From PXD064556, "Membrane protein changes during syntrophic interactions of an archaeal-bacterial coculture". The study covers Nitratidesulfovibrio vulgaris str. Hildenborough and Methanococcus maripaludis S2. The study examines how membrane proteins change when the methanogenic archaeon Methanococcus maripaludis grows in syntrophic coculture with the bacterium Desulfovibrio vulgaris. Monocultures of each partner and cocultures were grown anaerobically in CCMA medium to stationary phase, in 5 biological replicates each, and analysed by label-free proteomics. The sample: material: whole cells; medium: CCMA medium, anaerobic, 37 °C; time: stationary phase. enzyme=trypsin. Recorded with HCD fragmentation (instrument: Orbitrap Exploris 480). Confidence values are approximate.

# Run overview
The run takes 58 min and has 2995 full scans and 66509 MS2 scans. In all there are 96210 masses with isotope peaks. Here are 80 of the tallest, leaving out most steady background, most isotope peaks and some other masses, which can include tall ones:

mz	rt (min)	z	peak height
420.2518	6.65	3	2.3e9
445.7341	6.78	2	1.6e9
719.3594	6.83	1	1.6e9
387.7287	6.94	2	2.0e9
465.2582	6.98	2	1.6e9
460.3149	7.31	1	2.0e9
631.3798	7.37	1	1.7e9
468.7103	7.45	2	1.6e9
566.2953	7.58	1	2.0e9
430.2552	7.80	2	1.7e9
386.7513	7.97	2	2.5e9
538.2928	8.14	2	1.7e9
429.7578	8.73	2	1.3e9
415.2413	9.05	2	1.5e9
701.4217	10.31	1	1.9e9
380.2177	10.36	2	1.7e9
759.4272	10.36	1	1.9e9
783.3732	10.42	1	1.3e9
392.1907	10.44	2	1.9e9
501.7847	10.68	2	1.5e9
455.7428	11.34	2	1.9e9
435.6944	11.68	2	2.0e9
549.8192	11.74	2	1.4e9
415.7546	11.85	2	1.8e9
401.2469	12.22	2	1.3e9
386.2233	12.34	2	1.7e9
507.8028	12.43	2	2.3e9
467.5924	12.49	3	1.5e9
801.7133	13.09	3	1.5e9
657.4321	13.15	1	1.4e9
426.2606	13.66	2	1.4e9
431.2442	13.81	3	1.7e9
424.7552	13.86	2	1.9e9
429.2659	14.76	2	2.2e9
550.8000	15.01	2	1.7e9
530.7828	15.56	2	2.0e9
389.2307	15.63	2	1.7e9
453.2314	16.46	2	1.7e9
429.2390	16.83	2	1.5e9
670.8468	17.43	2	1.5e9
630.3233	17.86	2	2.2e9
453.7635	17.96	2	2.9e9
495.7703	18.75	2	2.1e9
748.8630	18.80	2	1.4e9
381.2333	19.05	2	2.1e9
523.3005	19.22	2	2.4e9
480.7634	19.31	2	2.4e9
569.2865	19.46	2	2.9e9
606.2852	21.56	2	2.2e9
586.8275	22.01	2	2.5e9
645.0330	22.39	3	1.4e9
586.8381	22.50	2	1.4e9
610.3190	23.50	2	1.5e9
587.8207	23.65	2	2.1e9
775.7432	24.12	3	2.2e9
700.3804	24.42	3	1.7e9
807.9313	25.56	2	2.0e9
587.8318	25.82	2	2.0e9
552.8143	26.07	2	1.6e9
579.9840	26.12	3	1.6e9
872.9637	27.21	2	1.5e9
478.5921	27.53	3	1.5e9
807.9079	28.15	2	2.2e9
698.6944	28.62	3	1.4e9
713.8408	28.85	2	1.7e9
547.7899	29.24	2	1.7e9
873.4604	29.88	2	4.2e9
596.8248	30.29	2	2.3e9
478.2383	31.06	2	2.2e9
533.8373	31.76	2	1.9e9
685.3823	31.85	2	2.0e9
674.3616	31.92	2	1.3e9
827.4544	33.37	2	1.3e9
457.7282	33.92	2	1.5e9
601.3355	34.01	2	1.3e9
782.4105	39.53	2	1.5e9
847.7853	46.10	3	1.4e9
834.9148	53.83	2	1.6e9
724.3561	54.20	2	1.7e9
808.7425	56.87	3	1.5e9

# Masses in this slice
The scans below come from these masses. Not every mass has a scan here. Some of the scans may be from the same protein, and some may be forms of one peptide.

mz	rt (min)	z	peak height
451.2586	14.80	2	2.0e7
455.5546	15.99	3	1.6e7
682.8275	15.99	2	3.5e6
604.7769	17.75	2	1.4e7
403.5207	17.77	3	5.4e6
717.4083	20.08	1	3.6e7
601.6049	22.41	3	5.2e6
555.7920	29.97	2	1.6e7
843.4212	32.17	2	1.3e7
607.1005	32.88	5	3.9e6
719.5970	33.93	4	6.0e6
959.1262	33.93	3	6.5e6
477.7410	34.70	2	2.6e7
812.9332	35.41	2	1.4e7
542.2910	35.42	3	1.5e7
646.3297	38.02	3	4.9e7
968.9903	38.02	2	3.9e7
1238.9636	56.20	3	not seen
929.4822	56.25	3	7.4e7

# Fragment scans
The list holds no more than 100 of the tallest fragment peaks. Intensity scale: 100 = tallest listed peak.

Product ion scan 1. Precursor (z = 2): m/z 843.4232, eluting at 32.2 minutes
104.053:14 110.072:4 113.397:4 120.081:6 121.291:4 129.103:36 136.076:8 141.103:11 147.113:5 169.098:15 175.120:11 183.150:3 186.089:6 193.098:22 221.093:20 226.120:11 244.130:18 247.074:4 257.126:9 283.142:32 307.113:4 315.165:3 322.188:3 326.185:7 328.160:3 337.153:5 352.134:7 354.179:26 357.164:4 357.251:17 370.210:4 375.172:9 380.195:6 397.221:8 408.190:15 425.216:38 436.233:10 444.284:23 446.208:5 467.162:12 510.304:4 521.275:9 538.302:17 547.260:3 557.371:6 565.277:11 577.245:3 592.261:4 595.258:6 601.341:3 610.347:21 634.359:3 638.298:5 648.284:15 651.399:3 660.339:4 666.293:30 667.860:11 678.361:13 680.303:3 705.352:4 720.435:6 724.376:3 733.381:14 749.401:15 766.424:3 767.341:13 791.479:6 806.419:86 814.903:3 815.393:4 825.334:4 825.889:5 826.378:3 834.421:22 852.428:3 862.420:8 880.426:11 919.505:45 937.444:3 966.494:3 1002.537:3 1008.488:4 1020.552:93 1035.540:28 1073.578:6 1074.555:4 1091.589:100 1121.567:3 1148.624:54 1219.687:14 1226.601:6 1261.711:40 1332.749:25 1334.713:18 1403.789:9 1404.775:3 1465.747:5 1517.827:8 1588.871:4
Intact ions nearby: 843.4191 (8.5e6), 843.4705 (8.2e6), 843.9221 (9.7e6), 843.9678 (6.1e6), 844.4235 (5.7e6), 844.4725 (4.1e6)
Potential peptides:
1. GYMDKATLGALENFR (near certain)
Assignments: 175.120 = y(1), 322.188 = y(2), 436.233 = y(3), 565.277 = y(4), 678.361 = y(5), 749.401 = y(6), 806.419 = y(7), 919.505 = y(8), 1020.552 = y(9), 1091.589 = y(10), 1219.687 = y(11), 610.347 = y(11)(2+), 1334.713 = y(12), 667.860 = y(12)(2+), 1465.747 = y(13), 733.381 = y(13)(2+), 221.093 = b(2), 352.134 = b(3), 467.162 = b(4), 595.258 = b(5), 666.293 = b(6), 767.341 = b(7), 880.426 = b(8), 937.444 = b(9), 1008.488 = b(10), 1121.567 = b(11), 547.260 = y(4)-18, 1002.537 = y(9)-18, 1073.578 = y(10)-18, 1074.555 = y(10)-17, 601.341 = y(11)-18(2+), 724.376 = y(13)-18(2+), 577.245 = b(5)-18, 648.284 = b(6)-18, 375.172 = b(7)-18(2+), 862.420 = b(8)-18, 193.098 = a(2), 638.298 = a(6), 852.428 = a(8), 834.421 = precursor-18(2+), 244.130 = int DK, 247.074 = int MD, 315.165 = int DKA, 446.208 = int MDKA, 104.053 = immonium M, 120.081 = immonium F, 136.076 = immonium Y

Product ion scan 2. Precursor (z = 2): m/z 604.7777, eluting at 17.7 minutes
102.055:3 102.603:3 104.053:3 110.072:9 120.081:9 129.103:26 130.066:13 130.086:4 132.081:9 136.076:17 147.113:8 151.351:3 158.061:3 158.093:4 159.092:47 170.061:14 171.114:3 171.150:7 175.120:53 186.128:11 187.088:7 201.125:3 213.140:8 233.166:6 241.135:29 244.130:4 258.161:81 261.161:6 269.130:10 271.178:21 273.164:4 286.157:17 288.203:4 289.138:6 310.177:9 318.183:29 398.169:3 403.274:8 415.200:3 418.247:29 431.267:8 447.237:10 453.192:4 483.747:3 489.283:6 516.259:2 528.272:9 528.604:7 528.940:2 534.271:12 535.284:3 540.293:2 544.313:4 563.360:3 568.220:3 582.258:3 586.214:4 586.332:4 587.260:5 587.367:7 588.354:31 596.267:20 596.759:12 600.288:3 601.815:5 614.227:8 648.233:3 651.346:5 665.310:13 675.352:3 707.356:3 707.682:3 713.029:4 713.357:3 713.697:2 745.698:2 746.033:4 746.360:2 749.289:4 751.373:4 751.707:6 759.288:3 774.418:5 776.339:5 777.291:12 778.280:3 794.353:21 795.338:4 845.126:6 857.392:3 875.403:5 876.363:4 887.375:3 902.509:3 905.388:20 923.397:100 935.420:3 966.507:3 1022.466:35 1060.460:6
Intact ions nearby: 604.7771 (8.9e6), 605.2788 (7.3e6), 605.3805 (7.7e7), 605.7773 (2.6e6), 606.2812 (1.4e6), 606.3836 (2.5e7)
Potential peptides:
1. WVEEMSHYK (near certain)
Assignments: 147.113 = y(1), 310.177 = y(2), 447.237 = y(3), 534.271 = y(4), 665.310 = y(5), 794.353 = y(6), 923.397 = y(7), 1022.466 = y(8), 286.157 = b(2), 415.200 = b(3), 129.103 = y(1)-18, 130.086 = y(1)-17, 516.259 = y(4)-18, 776.339 = y(6)-18, 905.388 = y(7)-18, 453.192 = y(7)-18(2+), 258.161 = a(2), 596.267 = precursor-17(2+), 102.055 = immonium E, 104.053 = immonium M, 110.072 = immonium H, 136.076 = immonium Y, 159.092 = immonium W

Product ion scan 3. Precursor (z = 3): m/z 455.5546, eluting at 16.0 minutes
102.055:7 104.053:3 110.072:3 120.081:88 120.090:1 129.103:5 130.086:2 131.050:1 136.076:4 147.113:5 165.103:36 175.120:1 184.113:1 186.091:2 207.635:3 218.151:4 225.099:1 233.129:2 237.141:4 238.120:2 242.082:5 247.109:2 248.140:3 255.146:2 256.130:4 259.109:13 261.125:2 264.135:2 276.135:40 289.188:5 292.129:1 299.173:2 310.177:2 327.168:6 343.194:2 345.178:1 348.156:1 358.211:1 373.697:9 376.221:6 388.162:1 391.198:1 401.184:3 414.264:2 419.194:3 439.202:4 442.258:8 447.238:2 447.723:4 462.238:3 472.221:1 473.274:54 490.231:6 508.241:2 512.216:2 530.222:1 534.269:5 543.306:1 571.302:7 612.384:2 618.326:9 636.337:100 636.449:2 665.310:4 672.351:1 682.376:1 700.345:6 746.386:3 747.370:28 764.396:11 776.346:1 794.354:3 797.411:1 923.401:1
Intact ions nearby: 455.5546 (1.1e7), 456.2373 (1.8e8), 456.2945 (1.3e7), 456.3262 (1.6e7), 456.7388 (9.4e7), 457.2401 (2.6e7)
Compared with scan 2, the neutral mass is about 156.10 Da heavier. The peaks in common include scan 2's y(1), y(2), y(3), y(4), y(5), y(6) and y(7). Shifted by that mass: that scan's b(2) to 442.258 (b(3) here), b(3) to 571.302 (b(4) here).
Potential peptides:
1. RWVEEMSHYK (very likely)
Assignments: 147.113 = y(1), 310.177 = y(2), 447.238 = y(3), 534.269 = y(4), 665.310 = y(5), 794.354 = y(6), 923.401 = y(7), 442.258 = b(3), 571.302 = b(4), 700.345 = b(5), 129.103 = y(1)-18, 130.086 = y(1)-17, 776.346 = y(6)-18, 414.264 = a(3), 543.306 = a(4), 672.351 = a(5), 102.055 = immonium E, 104.053 = immonium M, 110.072 = immonium H, 136.076 = immonium Y
Probable co-eluting peptide: FQYPSAAK (2+), giving 218.151 = y(2), 276.135 = b(2), 289.188 = y(3), 376.221 = y(4), 439.202 = b(3), 473.274 = y(5), 636.337 = y(6), 764.396 = y(7)

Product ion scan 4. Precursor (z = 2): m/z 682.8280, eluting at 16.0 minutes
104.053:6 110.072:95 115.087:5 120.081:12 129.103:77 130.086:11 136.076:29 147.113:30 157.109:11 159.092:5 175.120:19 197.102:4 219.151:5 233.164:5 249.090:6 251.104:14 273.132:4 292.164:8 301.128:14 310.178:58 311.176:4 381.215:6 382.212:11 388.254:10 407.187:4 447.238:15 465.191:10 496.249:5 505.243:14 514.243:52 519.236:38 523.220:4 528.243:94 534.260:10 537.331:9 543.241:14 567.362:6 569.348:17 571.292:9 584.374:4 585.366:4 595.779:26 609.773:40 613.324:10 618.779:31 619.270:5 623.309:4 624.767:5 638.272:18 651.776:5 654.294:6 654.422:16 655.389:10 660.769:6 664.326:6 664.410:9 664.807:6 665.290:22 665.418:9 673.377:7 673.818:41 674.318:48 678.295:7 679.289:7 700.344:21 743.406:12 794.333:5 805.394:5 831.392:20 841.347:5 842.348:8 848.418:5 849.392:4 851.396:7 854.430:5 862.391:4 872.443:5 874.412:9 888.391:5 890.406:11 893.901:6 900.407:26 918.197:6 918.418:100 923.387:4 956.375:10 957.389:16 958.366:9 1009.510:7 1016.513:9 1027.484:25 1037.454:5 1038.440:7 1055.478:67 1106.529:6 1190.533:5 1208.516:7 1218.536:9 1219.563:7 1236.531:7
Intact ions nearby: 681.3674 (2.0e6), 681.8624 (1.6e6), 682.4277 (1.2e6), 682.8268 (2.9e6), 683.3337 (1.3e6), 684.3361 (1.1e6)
The same neutral mass as scan 3, in a different charge state and at about the same time. The peaks in common include scan 3's b(5), y(1), y(2), y(3) and y(7).
Potential peptides:
1. RWVEEMSHYK (near certain)
Assignments: 147.113 = y(1), 310.178 = y(2), 447.238 = y(3), 923.387 = y(7), 700.344 = b(5), 831.392 = b(6), 918.418 = b(7), 1055.478 = b(8), 528.243 = b(8)(2+), 1218.536 = b(9), 609.773 = b(9)(2+), 129.103 = y(1)-18, 130.086 = y(1)-17, 1190.533 = y(9)-18, 595.779 = y(9)-18(2+), 407.187 = b(6)-18(2+), 900.407 = b(7)-18, 1037.454 = b(8)-18, 1038.440 = b(8)-17, 519.236 = b(8)-18(2+), 1027.484 = a(8), 673.818 = precursor-18(2+), 674.318 = precursor-17(2+), 301.128 = int HY, 104.053 = immonium M, 110.072 = immonium H, 136.076 = immonium Y, 159.092 = immonium W

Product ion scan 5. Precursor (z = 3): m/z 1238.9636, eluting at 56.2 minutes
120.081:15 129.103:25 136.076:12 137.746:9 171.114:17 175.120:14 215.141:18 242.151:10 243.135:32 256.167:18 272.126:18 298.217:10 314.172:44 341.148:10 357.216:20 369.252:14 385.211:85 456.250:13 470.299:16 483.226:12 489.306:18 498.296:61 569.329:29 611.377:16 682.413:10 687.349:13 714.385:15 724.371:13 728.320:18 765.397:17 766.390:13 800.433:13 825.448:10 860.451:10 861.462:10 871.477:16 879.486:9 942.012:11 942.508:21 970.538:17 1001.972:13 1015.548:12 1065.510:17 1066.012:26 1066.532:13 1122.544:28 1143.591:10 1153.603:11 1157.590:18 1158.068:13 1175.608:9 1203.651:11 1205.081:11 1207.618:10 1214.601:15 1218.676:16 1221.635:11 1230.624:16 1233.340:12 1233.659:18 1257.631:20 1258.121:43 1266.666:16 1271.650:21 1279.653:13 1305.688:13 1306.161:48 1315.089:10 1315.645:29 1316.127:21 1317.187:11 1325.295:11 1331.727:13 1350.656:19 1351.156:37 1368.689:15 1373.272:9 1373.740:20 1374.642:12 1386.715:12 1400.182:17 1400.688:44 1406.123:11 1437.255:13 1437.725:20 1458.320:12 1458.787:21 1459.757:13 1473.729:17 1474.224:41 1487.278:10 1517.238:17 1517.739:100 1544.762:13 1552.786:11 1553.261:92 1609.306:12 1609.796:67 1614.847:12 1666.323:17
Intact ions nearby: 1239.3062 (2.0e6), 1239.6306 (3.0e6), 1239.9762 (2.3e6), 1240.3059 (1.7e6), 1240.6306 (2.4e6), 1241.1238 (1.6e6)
Potential peptides:
1. IEAAILASFVADSLALGAHWEYDQQHILQEYGR (very likely)
Assignments: 175.120 = y(1), 765.397 = y(6), 1015.548 = y(8), 1143.591 = y(9), 1271.650 = y(10), 1065.510 = y(17)(2+), 1257.631 = y(21)(2+), 1400.182 = y(24)(2+), 1473.729 = y(25)(2+), 1517.238 = y(26)(2+), 1552.786 = y(27)(2+), 1609.306 = y(28)(2+), 243.135 = b(2), 314.172 = b(3), 385.211 = b(4), 498.296 = b(5), 611.377 = b(6), 682.413 = b(7), 1350.656 = b(25)(2+), 860.451 = y(7)-18, 861.462 = y(7)-17, 1368.689 = y(11)-18, 1205.081 = y(20)-18(2+), 215.141 = a(2), 357.216 = a(4), 470.299 = a(5), 242.151 = int ALG, 256.167 = int AAI, 272.126 = int EAA, 298.217 = int AIL, 369.252 = int AAIL, 120.081 = immonium F, 136.076 = immonium Y, 1066.012 = y(17)(2+)+i, 1351.156 = b(25)(2+)+i, 1400.688 = y(24)(2+)+i, 1474.224 = y(25)(2+)+i

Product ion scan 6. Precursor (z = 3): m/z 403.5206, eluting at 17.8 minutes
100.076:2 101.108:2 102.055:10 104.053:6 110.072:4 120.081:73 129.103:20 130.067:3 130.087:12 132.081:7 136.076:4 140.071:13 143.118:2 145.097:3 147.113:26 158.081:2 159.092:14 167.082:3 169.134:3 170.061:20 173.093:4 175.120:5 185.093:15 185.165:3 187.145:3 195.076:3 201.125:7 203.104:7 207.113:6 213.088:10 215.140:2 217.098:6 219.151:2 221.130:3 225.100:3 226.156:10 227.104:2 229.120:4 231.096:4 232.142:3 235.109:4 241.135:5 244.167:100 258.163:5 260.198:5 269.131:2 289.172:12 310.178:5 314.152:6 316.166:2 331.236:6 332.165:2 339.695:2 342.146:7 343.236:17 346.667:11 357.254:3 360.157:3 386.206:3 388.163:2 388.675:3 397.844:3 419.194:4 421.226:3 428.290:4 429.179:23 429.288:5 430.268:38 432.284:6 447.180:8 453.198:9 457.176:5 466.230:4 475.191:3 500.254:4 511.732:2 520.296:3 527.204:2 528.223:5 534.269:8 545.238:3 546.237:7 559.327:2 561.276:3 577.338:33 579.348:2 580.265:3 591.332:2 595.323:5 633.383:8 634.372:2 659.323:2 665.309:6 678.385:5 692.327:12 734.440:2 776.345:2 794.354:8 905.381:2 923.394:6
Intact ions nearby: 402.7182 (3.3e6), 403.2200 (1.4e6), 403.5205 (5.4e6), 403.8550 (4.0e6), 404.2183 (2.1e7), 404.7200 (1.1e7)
The same neutral mass as scan 2, at another charge and at about the same time. The peaks in common include scan 2's y(1), y(2), y(4), y(5), y(6) and y(7).
Potential peptides:
1. WVEEMSHYK (near certain)
Assignments: 147.113 = y(1), 310.178 = y(2), 534.269 = y(4), 665.309 = y(5), 794.354 = y(6), 923.394 = y(7), 511.732 = y(8)(2+), 129.103 = y(1)-18, 130.087 = y(1)-17, 776.345 = y(6)-18, 388.675 = y(6)-18(2+), 905.381 = y(7)-18, 453.198 = y(7)-18(2+), 258.163 = a(2), 397.844 = precursor-17(3+), 101.108 = immonium K, 102.055 = immonium E, 104.053 = immonium M, 110.072 = immonium H, 136.076 = immonium Y, 159.092 = immonium W
Probable co-eluting peptide: ETFSVPK (2+), giving 231.096 = b(2), 244.167 = y(2), 343.236 = y(3), 430.268 = y(4), 577.338 = y(5), 678.385 = y(6)

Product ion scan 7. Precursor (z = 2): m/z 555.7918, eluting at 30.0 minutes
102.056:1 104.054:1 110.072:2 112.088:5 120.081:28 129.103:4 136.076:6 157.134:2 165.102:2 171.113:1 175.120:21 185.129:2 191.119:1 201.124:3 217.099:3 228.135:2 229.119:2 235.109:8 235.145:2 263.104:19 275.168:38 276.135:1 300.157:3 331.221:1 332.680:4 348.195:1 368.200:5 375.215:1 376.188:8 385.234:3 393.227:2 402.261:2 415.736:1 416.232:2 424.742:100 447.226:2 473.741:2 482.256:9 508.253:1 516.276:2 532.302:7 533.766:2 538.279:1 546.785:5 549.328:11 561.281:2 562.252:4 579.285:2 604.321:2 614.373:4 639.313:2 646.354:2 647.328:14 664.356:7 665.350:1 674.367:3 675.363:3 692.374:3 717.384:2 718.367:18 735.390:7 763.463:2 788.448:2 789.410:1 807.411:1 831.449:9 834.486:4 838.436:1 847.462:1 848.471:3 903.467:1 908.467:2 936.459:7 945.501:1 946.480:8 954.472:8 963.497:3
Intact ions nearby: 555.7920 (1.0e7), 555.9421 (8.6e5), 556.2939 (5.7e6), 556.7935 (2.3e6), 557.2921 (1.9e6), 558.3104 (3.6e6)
Potential peptides:
1. FDLADFARR (near certain)
Assignments: 175.120 = y(1), 331.221 = y(2), 402.261 = y(3), 549.328 = y(4), 275.168 = y(4)(2+), 664.356 = y(5), 332.680 = y(5)(2+), 735.390 = y(6), 368.200 = y(6)(2+), 848.471 = y(7), 424.742 = y(7)(2+), 963.497 = y(8), 482.256 = y(8)(2+), 263.104 = b(2), 376.188 = b(3), 447.226 = b(4), 562.252 = b(5), 936.459 = b(8), 385.234 = y(3)-17, 532.302 = y(4)-17, 647.328 = y(5)-17, 717.384 = y(6)-18, 718.367 = y(6)-17, 831.449 = y(7)-17, 415.736 = y(7)-18(2+), 416.232 = y(7)-17(2+), 945.501 = y(8)-18, 946.480 = y(8)-17, 473.741 = y(8)-17(2+), 235.109 = a(2), 348.195 = a(3), 908.467 = a(8), 546.785 = precursor-18(2+), 157.134 = int LA-28, 185.129 = int LA, 201.124 = int DL-28, 229.119 = int DL, 300.157 = int DLA, 375.215 = int FAR, 112.088 = immonium R-17, 120.081 = immonium F

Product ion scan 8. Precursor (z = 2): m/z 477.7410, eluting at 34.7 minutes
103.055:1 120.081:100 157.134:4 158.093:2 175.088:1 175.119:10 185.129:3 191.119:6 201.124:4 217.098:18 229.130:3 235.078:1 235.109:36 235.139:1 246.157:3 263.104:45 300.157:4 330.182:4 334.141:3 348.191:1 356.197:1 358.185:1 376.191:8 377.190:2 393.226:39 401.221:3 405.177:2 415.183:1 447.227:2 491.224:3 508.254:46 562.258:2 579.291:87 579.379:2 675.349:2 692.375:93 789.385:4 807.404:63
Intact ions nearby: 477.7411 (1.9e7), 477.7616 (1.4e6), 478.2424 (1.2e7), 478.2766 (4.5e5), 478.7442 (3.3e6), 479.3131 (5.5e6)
Against scan 7, this peptide measures about 156.10 Da lighter. The peaks in common include scan 7's b(2), b(3), b(4), b(5) and y(1). Moved by the same mass: that scan's y(3) to 246.157 (y(2) here), y(4) to 393.226 (y(3) here), y(5) to 508.254 (y(4) here), y(6) to 579.291 (y(5) here), y(7) to 692.375 (y(6) here).
Potential peptides:
1. FDLADFAR (near certain)
Assignments: 175.119 = y(1), 246.157 = y(2), 393.226 = y(3), 508.254 = y(4), 579.291 = y(5), 692.375 = y(6), 807.404 = y(7), 263.104 = b(2), 376.191 = b(3), 447.227 = b(4), 562.258 = b(5), 158.093 = y(1)-17, 229.130 = y(2)-17, 491.224 = y(4)-17, 675.349 = y(6)-17, 789.385 = y(7)-18, 235.109 = a(2), 348.191 = a(3), 157.134 = int LA-28, 185.129 = int LA, 300.157 = int DLA, 334.141 = int ADF, 405.177 = int ADFA, 415.183 = int DLAD, 120.081 = immonium F

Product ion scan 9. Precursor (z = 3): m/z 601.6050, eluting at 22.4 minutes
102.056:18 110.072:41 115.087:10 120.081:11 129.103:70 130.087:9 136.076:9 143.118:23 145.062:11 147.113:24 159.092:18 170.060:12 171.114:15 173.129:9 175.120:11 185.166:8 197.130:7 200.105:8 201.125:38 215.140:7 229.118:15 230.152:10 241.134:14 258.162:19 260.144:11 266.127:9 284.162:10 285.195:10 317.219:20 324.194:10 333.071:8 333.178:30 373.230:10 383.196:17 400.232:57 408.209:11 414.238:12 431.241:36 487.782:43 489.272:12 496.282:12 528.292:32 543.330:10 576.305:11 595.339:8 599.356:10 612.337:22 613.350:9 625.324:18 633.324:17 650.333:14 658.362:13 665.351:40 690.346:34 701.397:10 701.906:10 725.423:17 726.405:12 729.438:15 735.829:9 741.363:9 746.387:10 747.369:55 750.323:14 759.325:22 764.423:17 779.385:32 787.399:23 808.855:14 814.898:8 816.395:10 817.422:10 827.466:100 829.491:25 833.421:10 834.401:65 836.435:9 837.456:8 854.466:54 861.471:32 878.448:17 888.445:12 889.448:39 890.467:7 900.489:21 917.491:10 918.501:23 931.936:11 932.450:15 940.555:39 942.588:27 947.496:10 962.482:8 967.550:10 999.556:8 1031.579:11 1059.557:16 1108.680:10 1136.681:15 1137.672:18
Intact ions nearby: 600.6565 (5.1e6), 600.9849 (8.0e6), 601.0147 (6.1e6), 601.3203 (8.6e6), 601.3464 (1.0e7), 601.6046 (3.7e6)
Potential peptides:
1. WVEEMSHYKGYMDK (very likely)
Assignments: 147.113 = y(1), 741.363 = y(6), 759.325 = y(12)(2+), 808.855 = y(13)(2+), 129.103 = y(1)-18, 130.087 = y(1)-17, 750.323 = y(12)-18(2+), 258.162 = a(2), 102.056 = immonium E, 110.072 = immonium H, 136.076 = immonium Y, 159.092 = immonium W
Probable co-eluting peptide: KTPGVEIEISGGGSGNGIK (3+), giving 230.152 = b(2), 317.219 = y(3), 612.337 = b(6), 725.423 = b(7), 854.466 = b(8), 967.550 = b(9)

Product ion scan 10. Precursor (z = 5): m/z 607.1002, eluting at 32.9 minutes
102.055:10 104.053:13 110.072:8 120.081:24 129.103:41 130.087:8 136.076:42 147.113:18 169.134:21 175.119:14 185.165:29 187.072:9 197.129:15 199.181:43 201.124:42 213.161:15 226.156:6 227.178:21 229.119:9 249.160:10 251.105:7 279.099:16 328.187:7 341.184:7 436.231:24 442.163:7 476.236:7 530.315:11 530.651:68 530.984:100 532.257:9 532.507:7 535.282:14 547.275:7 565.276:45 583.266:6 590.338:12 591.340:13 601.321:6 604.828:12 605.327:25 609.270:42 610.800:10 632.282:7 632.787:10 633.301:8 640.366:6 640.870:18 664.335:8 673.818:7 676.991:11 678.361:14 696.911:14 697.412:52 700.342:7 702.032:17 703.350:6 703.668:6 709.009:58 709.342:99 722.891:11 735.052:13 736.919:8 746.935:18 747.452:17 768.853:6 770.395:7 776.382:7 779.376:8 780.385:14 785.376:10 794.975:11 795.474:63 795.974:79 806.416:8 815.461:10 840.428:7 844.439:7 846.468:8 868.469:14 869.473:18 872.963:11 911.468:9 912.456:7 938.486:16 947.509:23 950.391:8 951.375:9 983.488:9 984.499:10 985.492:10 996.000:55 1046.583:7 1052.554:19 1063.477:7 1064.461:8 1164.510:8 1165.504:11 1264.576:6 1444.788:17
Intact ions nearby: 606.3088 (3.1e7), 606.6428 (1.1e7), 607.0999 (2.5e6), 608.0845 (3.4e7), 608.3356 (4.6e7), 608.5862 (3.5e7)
Relative to scan 1, the neutral mass is about 1345.63 Da heavier. Recurring here: scan 1's y(1), y(3), y(4), y(5) and y(7).
Potential peptides:
1. RWVEEMSHYKGYMDKATLGALENFR (very likely)
Assignments: 175.119 = y(1), 436.231 = y(3), 565.276 = y(4), 678.361 = y(5), 806.416 = y(7), 700.342 = b(5), 673.818 = b(10)(2+), 785.376 = b(20)(3+), 102.055 = immonium E, 104.053 = immonium M, 110.072 = immonium H, 120.081 = immonium F, 136.076 = immonium Y

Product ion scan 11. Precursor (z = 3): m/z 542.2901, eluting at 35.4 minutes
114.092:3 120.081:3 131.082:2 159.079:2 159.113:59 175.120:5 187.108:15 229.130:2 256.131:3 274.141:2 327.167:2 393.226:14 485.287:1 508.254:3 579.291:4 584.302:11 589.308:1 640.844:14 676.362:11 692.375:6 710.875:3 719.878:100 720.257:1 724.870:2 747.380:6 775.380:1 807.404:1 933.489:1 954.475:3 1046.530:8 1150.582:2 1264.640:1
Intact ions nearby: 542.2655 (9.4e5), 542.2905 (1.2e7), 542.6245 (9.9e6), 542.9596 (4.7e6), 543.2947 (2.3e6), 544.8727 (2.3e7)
Compared with scan 8, this peptide measures about 670.38 Da heavier. The peaks in common include scan 8's y(1), y(3), y(4), y(5), y(6) and y(7). Shifted by that mass: that scan's b(2) to 933.489 (b(9) here).
Potential peptides:
1. SVSALGRFDLADFAR (near certain)
Assignments: 175.120 = y(1), 393.226 = y(3), 508.254 = y(4), 579.291 = y(5), 692.375 = y(6), 807.404 = y(7), 954.475 = y(8), 584.302 = y(10)(2+), 640.844 = y(11)(2+), 676.362 = y(12)(2+), 719.878 = y(13)(2+), 187.108 = b(2), 274.141 = b(3), 933.489 = b(9), 229.130 = y(2)-17, 710.875 = y(13)-18(2+), 256.131 = b(3)-18, 327.167 = b(4)-18, 159.113 = a(2), 120.081 = immonium F

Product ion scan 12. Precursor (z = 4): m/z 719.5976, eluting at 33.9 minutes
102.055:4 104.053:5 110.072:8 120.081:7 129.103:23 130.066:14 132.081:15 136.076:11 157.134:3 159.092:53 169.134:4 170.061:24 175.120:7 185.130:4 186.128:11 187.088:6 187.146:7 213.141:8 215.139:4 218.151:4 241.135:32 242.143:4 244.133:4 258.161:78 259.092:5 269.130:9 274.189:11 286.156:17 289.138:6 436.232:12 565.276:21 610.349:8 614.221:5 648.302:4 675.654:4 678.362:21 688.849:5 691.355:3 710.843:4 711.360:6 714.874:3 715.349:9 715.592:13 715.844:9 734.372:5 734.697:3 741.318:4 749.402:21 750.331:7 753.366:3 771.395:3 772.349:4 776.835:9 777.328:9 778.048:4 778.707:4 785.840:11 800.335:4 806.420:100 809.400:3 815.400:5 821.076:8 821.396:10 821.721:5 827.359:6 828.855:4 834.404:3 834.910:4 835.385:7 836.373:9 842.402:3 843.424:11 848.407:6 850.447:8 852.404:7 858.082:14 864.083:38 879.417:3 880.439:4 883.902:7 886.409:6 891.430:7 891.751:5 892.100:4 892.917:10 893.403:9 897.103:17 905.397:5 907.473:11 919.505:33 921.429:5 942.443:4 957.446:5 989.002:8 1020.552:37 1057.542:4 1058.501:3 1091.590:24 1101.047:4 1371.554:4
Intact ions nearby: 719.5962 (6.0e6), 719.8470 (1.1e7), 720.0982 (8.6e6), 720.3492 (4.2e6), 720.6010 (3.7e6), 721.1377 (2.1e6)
Relative to scan 10, the neutral mass is about 156.10 Da lighter. Shared peaks include that scan's y(1), y(3), y(4), y(5) and y(7).
Potential peptides:
1. WVEEMSHYKGYMDKATLGALENFR (near certain)
Assignments: 175.120 = y(1), 436.232 = y(3), 565.276 = y(4), 678.362 = y(5), 749.402 = y(6), 806.420 = y(7), 919.505 = y(8), 1020.552 = y(9), 1091.590 = y(10), 610.349 = y(11)(2+), 843.424 = y(15)(2+), 907.473 = y(16)(2+), 989.002 = y(17)(2+), 1057.542 = y(18)(2+), 1101.047 = y(19)(2+), 734.372 = y(19)(3+), 778.048 = y(20)(3+), 864.083 = y(22)(3+), 897.103 = y(23)(3+), 286.156 = b(2), 828.855 = b(13)(2+), 834.910 = y(15)-17(2+), 883.902 = b(14)-18(2+), 258.161 = a(2), 715.349 = precursor-17(4+), 157.134 = int AL-28, 185.130 = int AL, 187.146 = int TL-28, 215.139 = int TL, 244.133 = int DK, 259.092 = int EE, 102.055 = immonium E, 104.053 = immonium M, 110.072 = immonium H, 120.081 = immonium F, 136.076 = immonium Y, 159.092 = immonium W

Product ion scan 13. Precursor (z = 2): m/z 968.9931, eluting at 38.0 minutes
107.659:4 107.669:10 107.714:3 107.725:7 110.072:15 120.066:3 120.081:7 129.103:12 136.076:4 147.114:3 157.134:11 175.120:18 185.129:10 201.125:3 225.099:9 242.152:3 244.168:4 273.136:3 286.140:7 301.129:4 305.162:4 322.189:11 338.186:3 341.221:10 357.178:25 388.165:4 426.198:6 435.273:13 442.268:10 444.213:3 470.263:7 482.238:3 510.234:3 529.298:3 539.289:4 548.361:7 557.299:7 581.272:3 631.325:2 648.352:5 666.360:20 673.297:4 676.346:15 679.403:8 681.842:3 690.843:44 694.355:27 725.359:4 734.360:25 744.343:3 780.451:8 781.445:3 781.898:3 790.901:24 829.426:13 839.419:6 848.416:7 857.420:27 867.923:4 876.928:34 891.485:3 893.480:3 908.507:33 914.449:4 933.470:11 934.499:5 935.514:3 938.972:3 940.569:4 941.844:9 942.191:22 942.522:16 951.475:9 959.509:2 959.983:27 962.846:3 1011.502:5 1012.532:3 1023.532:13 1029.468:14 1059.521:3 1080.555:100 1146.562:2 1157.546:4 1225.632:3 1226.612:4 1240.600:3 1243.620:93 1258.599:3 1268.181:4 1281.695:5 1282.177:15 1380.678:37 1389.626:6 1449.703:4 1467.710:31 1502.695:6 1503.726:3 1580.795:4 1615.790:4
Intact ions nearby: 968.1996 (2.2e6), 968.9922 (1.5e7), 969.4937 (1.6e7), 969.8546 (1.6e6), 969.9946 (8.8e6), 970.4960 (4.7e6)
Potential peptides:
1. ALGDLSHYGDQTMLLFR (near certain)
Assignments: 175.120 = y(1), 322.189 = y(2), 435.273 = y(3), 548.361 = y(4), 679.403 = y(5), 780.451 = y(6), 908.507 = y(7), 1023.532 = y(8), 1080.555 = y(9), 1243.620 = y(10), 1380.678 = y(11), 690.843 = y(11)(2+), 1467.710 = y(12), 734.360 = y(12)(2+), 1580.795 = y(13), 790.901 = y(13)(2+), 848.416 = y(14)(2+), 876.928 = y(15)(2+), 933.470 = y(16)(2+), 185.129 = b(2), 242.152 = b(3), 357.178 = b(4), 470.263 = b(5), 557.299 = b(6), 694.355 = b(7), 857.420 = b(8), 914.449 = b(9), 1029.468 = b(10), 1389.626 = b(13), 1502.695 = b(14), 1615.790 = b(15), 305.162 = y(2)-17, 891.485 = y(7)-17, 681.842 = y(11)-18(2+), 1449.703 = y(12)-18, 725.359 = y(12)-18(2+), 781.898 = y(13)-18(2+), 867.923 = y(15)-18(2+), 539.289 = b(6)-18, 676.346 = b(7)-18, 157.134 = a(2), 442.268 = a(5), 529.298 = a(6), 666.360 = a(7), 829.426 = a(8), 959.983 = precursor-18(2+), 201.125 = int LS, 225.099 = int SH, 273.136 = int HY-28, 286.140 = int LGD, 301.129 = int HY, 338.186 = int LSH, 388.165 = int SHY, 110.072 = immonium H, 120.081 = immonium F, 136.076 = immonium Y

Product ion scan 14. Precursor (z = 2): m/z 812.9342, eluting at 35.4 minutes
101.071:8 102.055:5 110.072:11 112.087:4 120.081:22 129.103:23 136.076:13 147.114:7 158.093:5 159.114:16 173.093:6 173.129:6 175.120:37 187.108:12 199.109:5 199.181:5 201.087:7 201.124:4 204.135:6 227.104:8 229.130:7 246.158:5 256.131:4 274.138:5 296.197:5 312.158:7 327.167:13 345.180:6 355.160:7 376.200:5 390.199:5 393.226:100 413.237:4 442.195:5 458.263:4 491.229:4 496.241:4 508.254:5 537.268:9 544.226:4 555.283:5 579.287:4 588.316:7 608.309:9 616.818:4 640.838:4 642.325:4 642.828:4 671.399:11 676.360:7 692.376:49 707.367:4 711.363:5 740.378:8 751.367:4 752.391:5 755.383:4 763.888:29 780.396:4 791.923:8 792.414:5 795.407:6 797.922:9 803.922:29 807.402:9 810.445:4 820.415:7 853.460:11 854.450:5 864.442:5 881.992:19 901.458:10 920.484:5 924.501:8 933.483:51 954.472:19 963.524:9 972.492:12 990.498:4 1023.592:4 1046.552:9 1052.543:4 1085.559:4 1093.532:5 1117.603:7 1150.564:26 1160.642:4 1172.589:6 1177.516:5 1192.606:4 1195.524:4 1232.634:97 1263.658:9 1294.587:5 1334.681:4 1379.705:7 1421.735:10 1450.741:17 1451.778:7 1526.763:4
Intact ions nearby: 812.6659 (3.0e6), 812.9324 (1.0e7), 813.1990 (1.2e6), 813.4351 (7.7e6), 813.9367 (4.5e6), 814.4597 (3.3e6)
Same neutral mass as scan 11, at another charge and at about the same time. The peaks in common include scan 11's y(3), y(4), y(5), y(6), y(7), y(8), y(11)(2+) and y(12)(2+).
Potential peptides:
1. SVSALGRFDLADFAR (near certain)
Assignments: 175.120 = y(1), 246.158 = y(2), 393.226 = y(3), 508.254 = y(4), 579.287 = y(5), 692.376 = y(6), 807.402 = y(7), 954.472 = y(8), 640.838 = y(11)(2+), 676.360 = y(12)(2+), 187.108 = b(2), 274.138 = b(3), 345.180 = b(4), 458.263 = b(5), 933.483 = b(9), 1117.603 = b(11), 1232.634 = b(12), 616.818 = b(12)(2+), 1379.705 = b(13), 1450.741 = b(14), 158.093 = y(1)-17, 229.130 = y(2)-17, 376.200 = y(3)-17, 491.229 = y(4)-17, 1150.564 = y(10)-17, 1263.658 = y(11)-17, 1334.681 = y(12)-17, 1421.735 = y(13)-17, 711.363 = y(13)-17(2+), 256.131 = b(3)-18, 327.167 = b(4)-18, 608.309 = b(12)-17(2+), 159.114 = a(2), 803.922 = precursor-18(2+), 112.087 = immonium R-17, 120.081 = immonium F
Probable co-eluting peptide: AEEDVYKTGDSVLISIPEQSIAGHVAFGEGK (4+), giving 147.114 = y(1), 201.087 = b(2), 204.135 = y(2), 390.199 = y(4), 537.268 = y(5), 544.226 = b(5), 901.458 = y(9), 972.492 = y(10), 1195.524 = b(11), 1294.587 = b(12), 1526.763 = y(15)

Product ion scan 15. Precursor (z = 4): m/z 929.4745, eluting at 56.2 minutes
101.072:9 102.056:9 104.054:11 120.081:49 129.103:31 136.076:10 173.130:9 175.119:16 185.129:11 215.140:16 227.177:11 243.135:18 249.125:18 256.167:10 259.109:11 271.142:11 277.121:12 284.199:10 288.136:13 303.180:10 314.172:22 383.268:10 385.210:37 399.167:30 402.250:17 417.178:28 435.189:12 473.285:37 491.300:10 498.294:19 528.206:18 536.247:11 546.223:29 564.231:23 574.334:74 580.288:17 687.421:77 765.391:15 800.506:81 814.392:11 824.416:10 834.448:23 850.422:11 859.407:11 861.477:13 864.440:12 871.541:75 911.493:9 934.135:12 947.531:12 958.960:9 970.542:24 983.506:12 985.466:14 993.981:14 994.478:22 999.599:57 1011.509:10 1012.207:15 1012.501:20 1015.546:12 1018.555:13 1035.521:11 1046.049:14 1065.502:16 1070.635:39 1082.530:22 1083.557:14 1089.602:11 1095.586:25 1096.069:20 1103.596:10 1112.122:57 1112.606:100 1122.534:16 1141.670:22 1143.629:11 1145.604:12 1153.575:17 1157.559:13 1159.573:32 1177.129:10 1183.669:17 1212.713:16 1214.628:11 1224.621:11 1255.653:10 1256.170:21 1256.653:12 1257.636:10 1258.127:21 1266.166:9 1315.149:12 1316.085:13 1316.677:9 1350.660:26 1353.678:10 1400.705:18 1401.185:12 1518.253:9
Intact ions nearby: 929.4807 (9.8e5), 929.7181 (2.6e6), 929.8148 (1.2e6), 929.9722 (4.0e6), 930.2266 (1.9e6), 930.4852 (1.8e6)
The same neutral mass as scan 5, at another charge and at about the same time. Recurring here: that scan's b(2), b(3), b(4), b(5), y(1), y(6) and y(17)(2+).
Potential peptides:
1. IEAAILASFVADSLALGAHWEYDQQHILQEYGR (very likely)
Assignments: 175.119 = y(1), 765.391 = y(6), 1065.502 = y(17)(2+), 1157.559 = y(19)(2+), 243.135 = b(2), 314.172 = b(3), 385.210 = b(4), 498.294 = b(5), 215.140 = a(2), 101.072 = immonium Q, 102.056 = immonium E, 120.081 = immonium F, 136.076 = immonium Y
Probable co-eluting peptide: EFGTEPGAFYKEAFAAAQALLTAVQR (3+), giving 277.121 = b(2), 303.180 = y(2), 402.250 = y(3), 435.189 = b(4), 473.285 = y(4), 564.231 = b(5), 574.334 = y(5), 687.421 = y(6), 800.506 = y(7), 871.541 = y(8), 999.599 = y(9), 1070.635 = y(10), 1141.670 = y(11), 1212.713 = y(12)

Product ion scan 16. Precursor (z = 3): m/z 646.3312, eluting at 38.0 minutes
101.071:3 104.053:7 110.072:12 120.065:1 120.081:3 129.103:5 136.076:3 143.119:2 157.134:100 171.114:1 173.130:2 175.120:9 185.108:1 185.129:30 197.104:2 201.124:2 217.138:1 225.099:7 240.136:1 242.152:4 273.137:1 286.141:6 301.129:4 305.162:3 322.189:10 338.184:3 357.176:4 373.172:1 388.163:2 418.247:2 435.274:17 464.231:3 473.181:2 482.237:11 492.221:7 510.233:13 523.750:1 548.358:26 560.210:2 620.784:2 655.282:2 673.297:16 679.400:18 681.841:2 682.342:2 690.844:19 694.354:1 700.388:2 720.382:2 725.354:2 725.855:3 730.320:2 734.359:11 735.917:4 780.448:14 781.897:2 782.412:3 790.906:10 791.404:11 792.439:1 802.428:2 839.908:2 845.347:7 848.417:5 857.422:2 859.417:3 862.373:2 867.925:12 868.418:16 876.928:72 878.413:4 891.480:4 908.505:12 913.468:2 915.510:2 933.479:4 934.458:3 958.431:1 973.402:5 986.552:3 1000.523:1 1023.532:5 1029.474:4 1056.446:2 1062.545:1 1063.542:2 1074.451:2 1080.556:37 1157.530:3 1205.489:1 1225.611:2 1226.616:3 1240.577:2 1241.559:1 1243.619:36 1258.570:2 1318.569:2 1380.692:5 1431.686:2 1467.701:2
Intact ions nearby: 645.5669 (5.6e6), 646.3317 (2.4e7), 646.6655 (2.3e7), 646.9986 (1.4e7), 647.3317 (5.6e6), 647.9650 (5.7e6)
The same neutral mass as scan 13, at another charge and at about the same time. The peaks in common include scan 13's y(11), y(11)(2+), y(12), y(12)(2+), y(13)(2+), y(14)(2+), y(15)(2+) and y(16)(2+).
Potential peptides:
1. ALGDLSHYGDQTMLLFR (near certain)
Assignments: 175.120 = y(1), 322.189 = y(2), 435.274 = y(3), 548.358 = y(4), 679.400 = y(5), 780.448 = y(6), 908.505 = y(7), 1023.532 = y(8), 1080.556 = y(9), 1243.619 = y(10), 1380.692 = y(11), 690.844 = y(11)(2+), 1467.701 = y(12), 734.359 = y(12)(2+), 790.906 = y(13)(2+), 848.417 = y(14)(2+), 876.928 = y(15)(2+), 933.479 = y(16)(2+), 185.129 = b(2), 242.152 = b(3), 357.176 = b(4), 694.354 = b(7), 857.422 = b(8), 1029.474 = b(10), 1157.530 = b(11), 1258.570 = b(12), 305.162 = y(2)-17, 418.247 = y(3)-17, 891.480 = y(7)-17, 1062.545 = y(9)-18, 1063.542 = y(9)-17, 1225.611 = y(10)-18, 681.841 = y(11)-18(2+), 725.354 = y(12)-18(2+), 725.855 = y(12)-17(2+), 781.897 = y(13)-18(2+), 839.908 = y(14)-17(2+), 867.925 = y(15)-18(2+), 868.418 = y(15)-17(2+), 1240.577 = b(12)-18, 1241.559 = b(12)-17, 620.784 = b(12)-18(2+), 157.134 = a(2), 143.119 = int LG-28, 171.114 = int LG, 173.130 = int LS-28, 197.104 = int SH-28, 201.124 = int LS, 225.099 = int SH, 273.137 = int HY-28, 286.141 = int LGD, 301.129 = int HY, 338.184 = int LSH, 373.172 = int GDLS, 388.163 = int SHY, 473.181 = int HYGD, 101.071 = immonium Q, 104.053 = immonium M, 110.072 = immonium H, 120.081 = immonium F, 136.076 = immonium Y, 682.342 = y(11)-18(2+)+i, 791.404 = y(13)(2+)+i, 1226.616 = y(10)-18+i

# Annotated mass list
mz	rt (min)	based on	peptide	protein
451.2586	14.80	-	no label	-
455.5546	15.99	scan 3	RWVEEMSHYK	ADP-ribosylglycohydrolase family protein (Q725Z2)
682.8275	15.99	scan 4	RWVEEMSHYK	ADP-ribosylglycohydrolase family protein (Q725Z2)
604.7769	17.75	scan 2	WVEEMSHYK	ADP-ribosylglycohydrolase family protein (Q725Z2)
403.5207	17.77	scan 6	WVEEMSHYK	ADP-ribosylglycohydrolase family protein (Q725Z2)
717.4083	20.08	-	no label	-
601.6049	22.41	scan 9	WVEEMSHYKGYMDK	ADP-ribosylglycohydrolase family protein (Q725Z2)
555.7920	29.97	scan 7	FDLADFARR	ADP-ribosylglycohydrolase family protein (Q725Z2)
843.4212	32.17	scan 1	GYMDKATLGALENFR	ADP-ribosylglycohydrolase family protein (Q725Z2)
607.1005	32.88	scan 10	RWVEEMSHYKGYMDKATLGALENFR	ADP-ribosylglycohydrolase family protein (Q725Z2)
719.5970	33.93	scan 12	WVEEMSHYKGYMDKATLGALENFR	ADP-ribosylglycohydrolase family protein (Q725Z2)
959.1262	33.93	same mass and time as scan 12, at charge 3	WVEEMSHYKGYMDKATLGALENFR	ADP-ribosylglycohydrolase family protein (Q725Z2)
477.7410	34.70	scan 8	FDLADFAR	ADP-ribosylglycohydrolase family protein (Q725Z2)
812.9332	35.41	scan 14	SVSALGRFDLADFAR	ADP-ribosylglycohydrolase family protein (Q725Z2)
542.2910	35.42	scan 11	SVSALGRFDLADFAR	ADP-ribosylglycohydrolase family protein (Q725Z2)
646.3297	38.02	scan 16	ALGDLSHYGDQTMLLFR	ADP-ribosylglycohydrolase family protein (Q725Z2)
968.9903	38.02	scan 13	ALGDLSHYGDQTMLLFR	ADP-ribosylglycohydrolase family protein (Q725Z2)
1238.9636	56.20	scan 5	IEAAILASFVADSLALGAHWEYDQQHILQEYGR	ADP-ribosylglycohydrolase family protein (Q725Z2)
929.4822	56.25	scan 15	IEAAILASFVADSLALGAHWEYDQQHILQEYGR	ADP-ribosylglycohydrolase family protein (Q725Z2)

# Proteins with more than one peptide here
- Scans 1, 2, 3, 4, 5, 6, 7, 8, 9, 10, 11, 12, 13, 14, 15 and 16: 11 peptides of ADP-ribosylglycohydrolase family protein (DVU_3282, Q725Z2, Nitratidesulfovibrio vulgaris). These scans cover residues 4-36 and 53-109 of its 299 residues.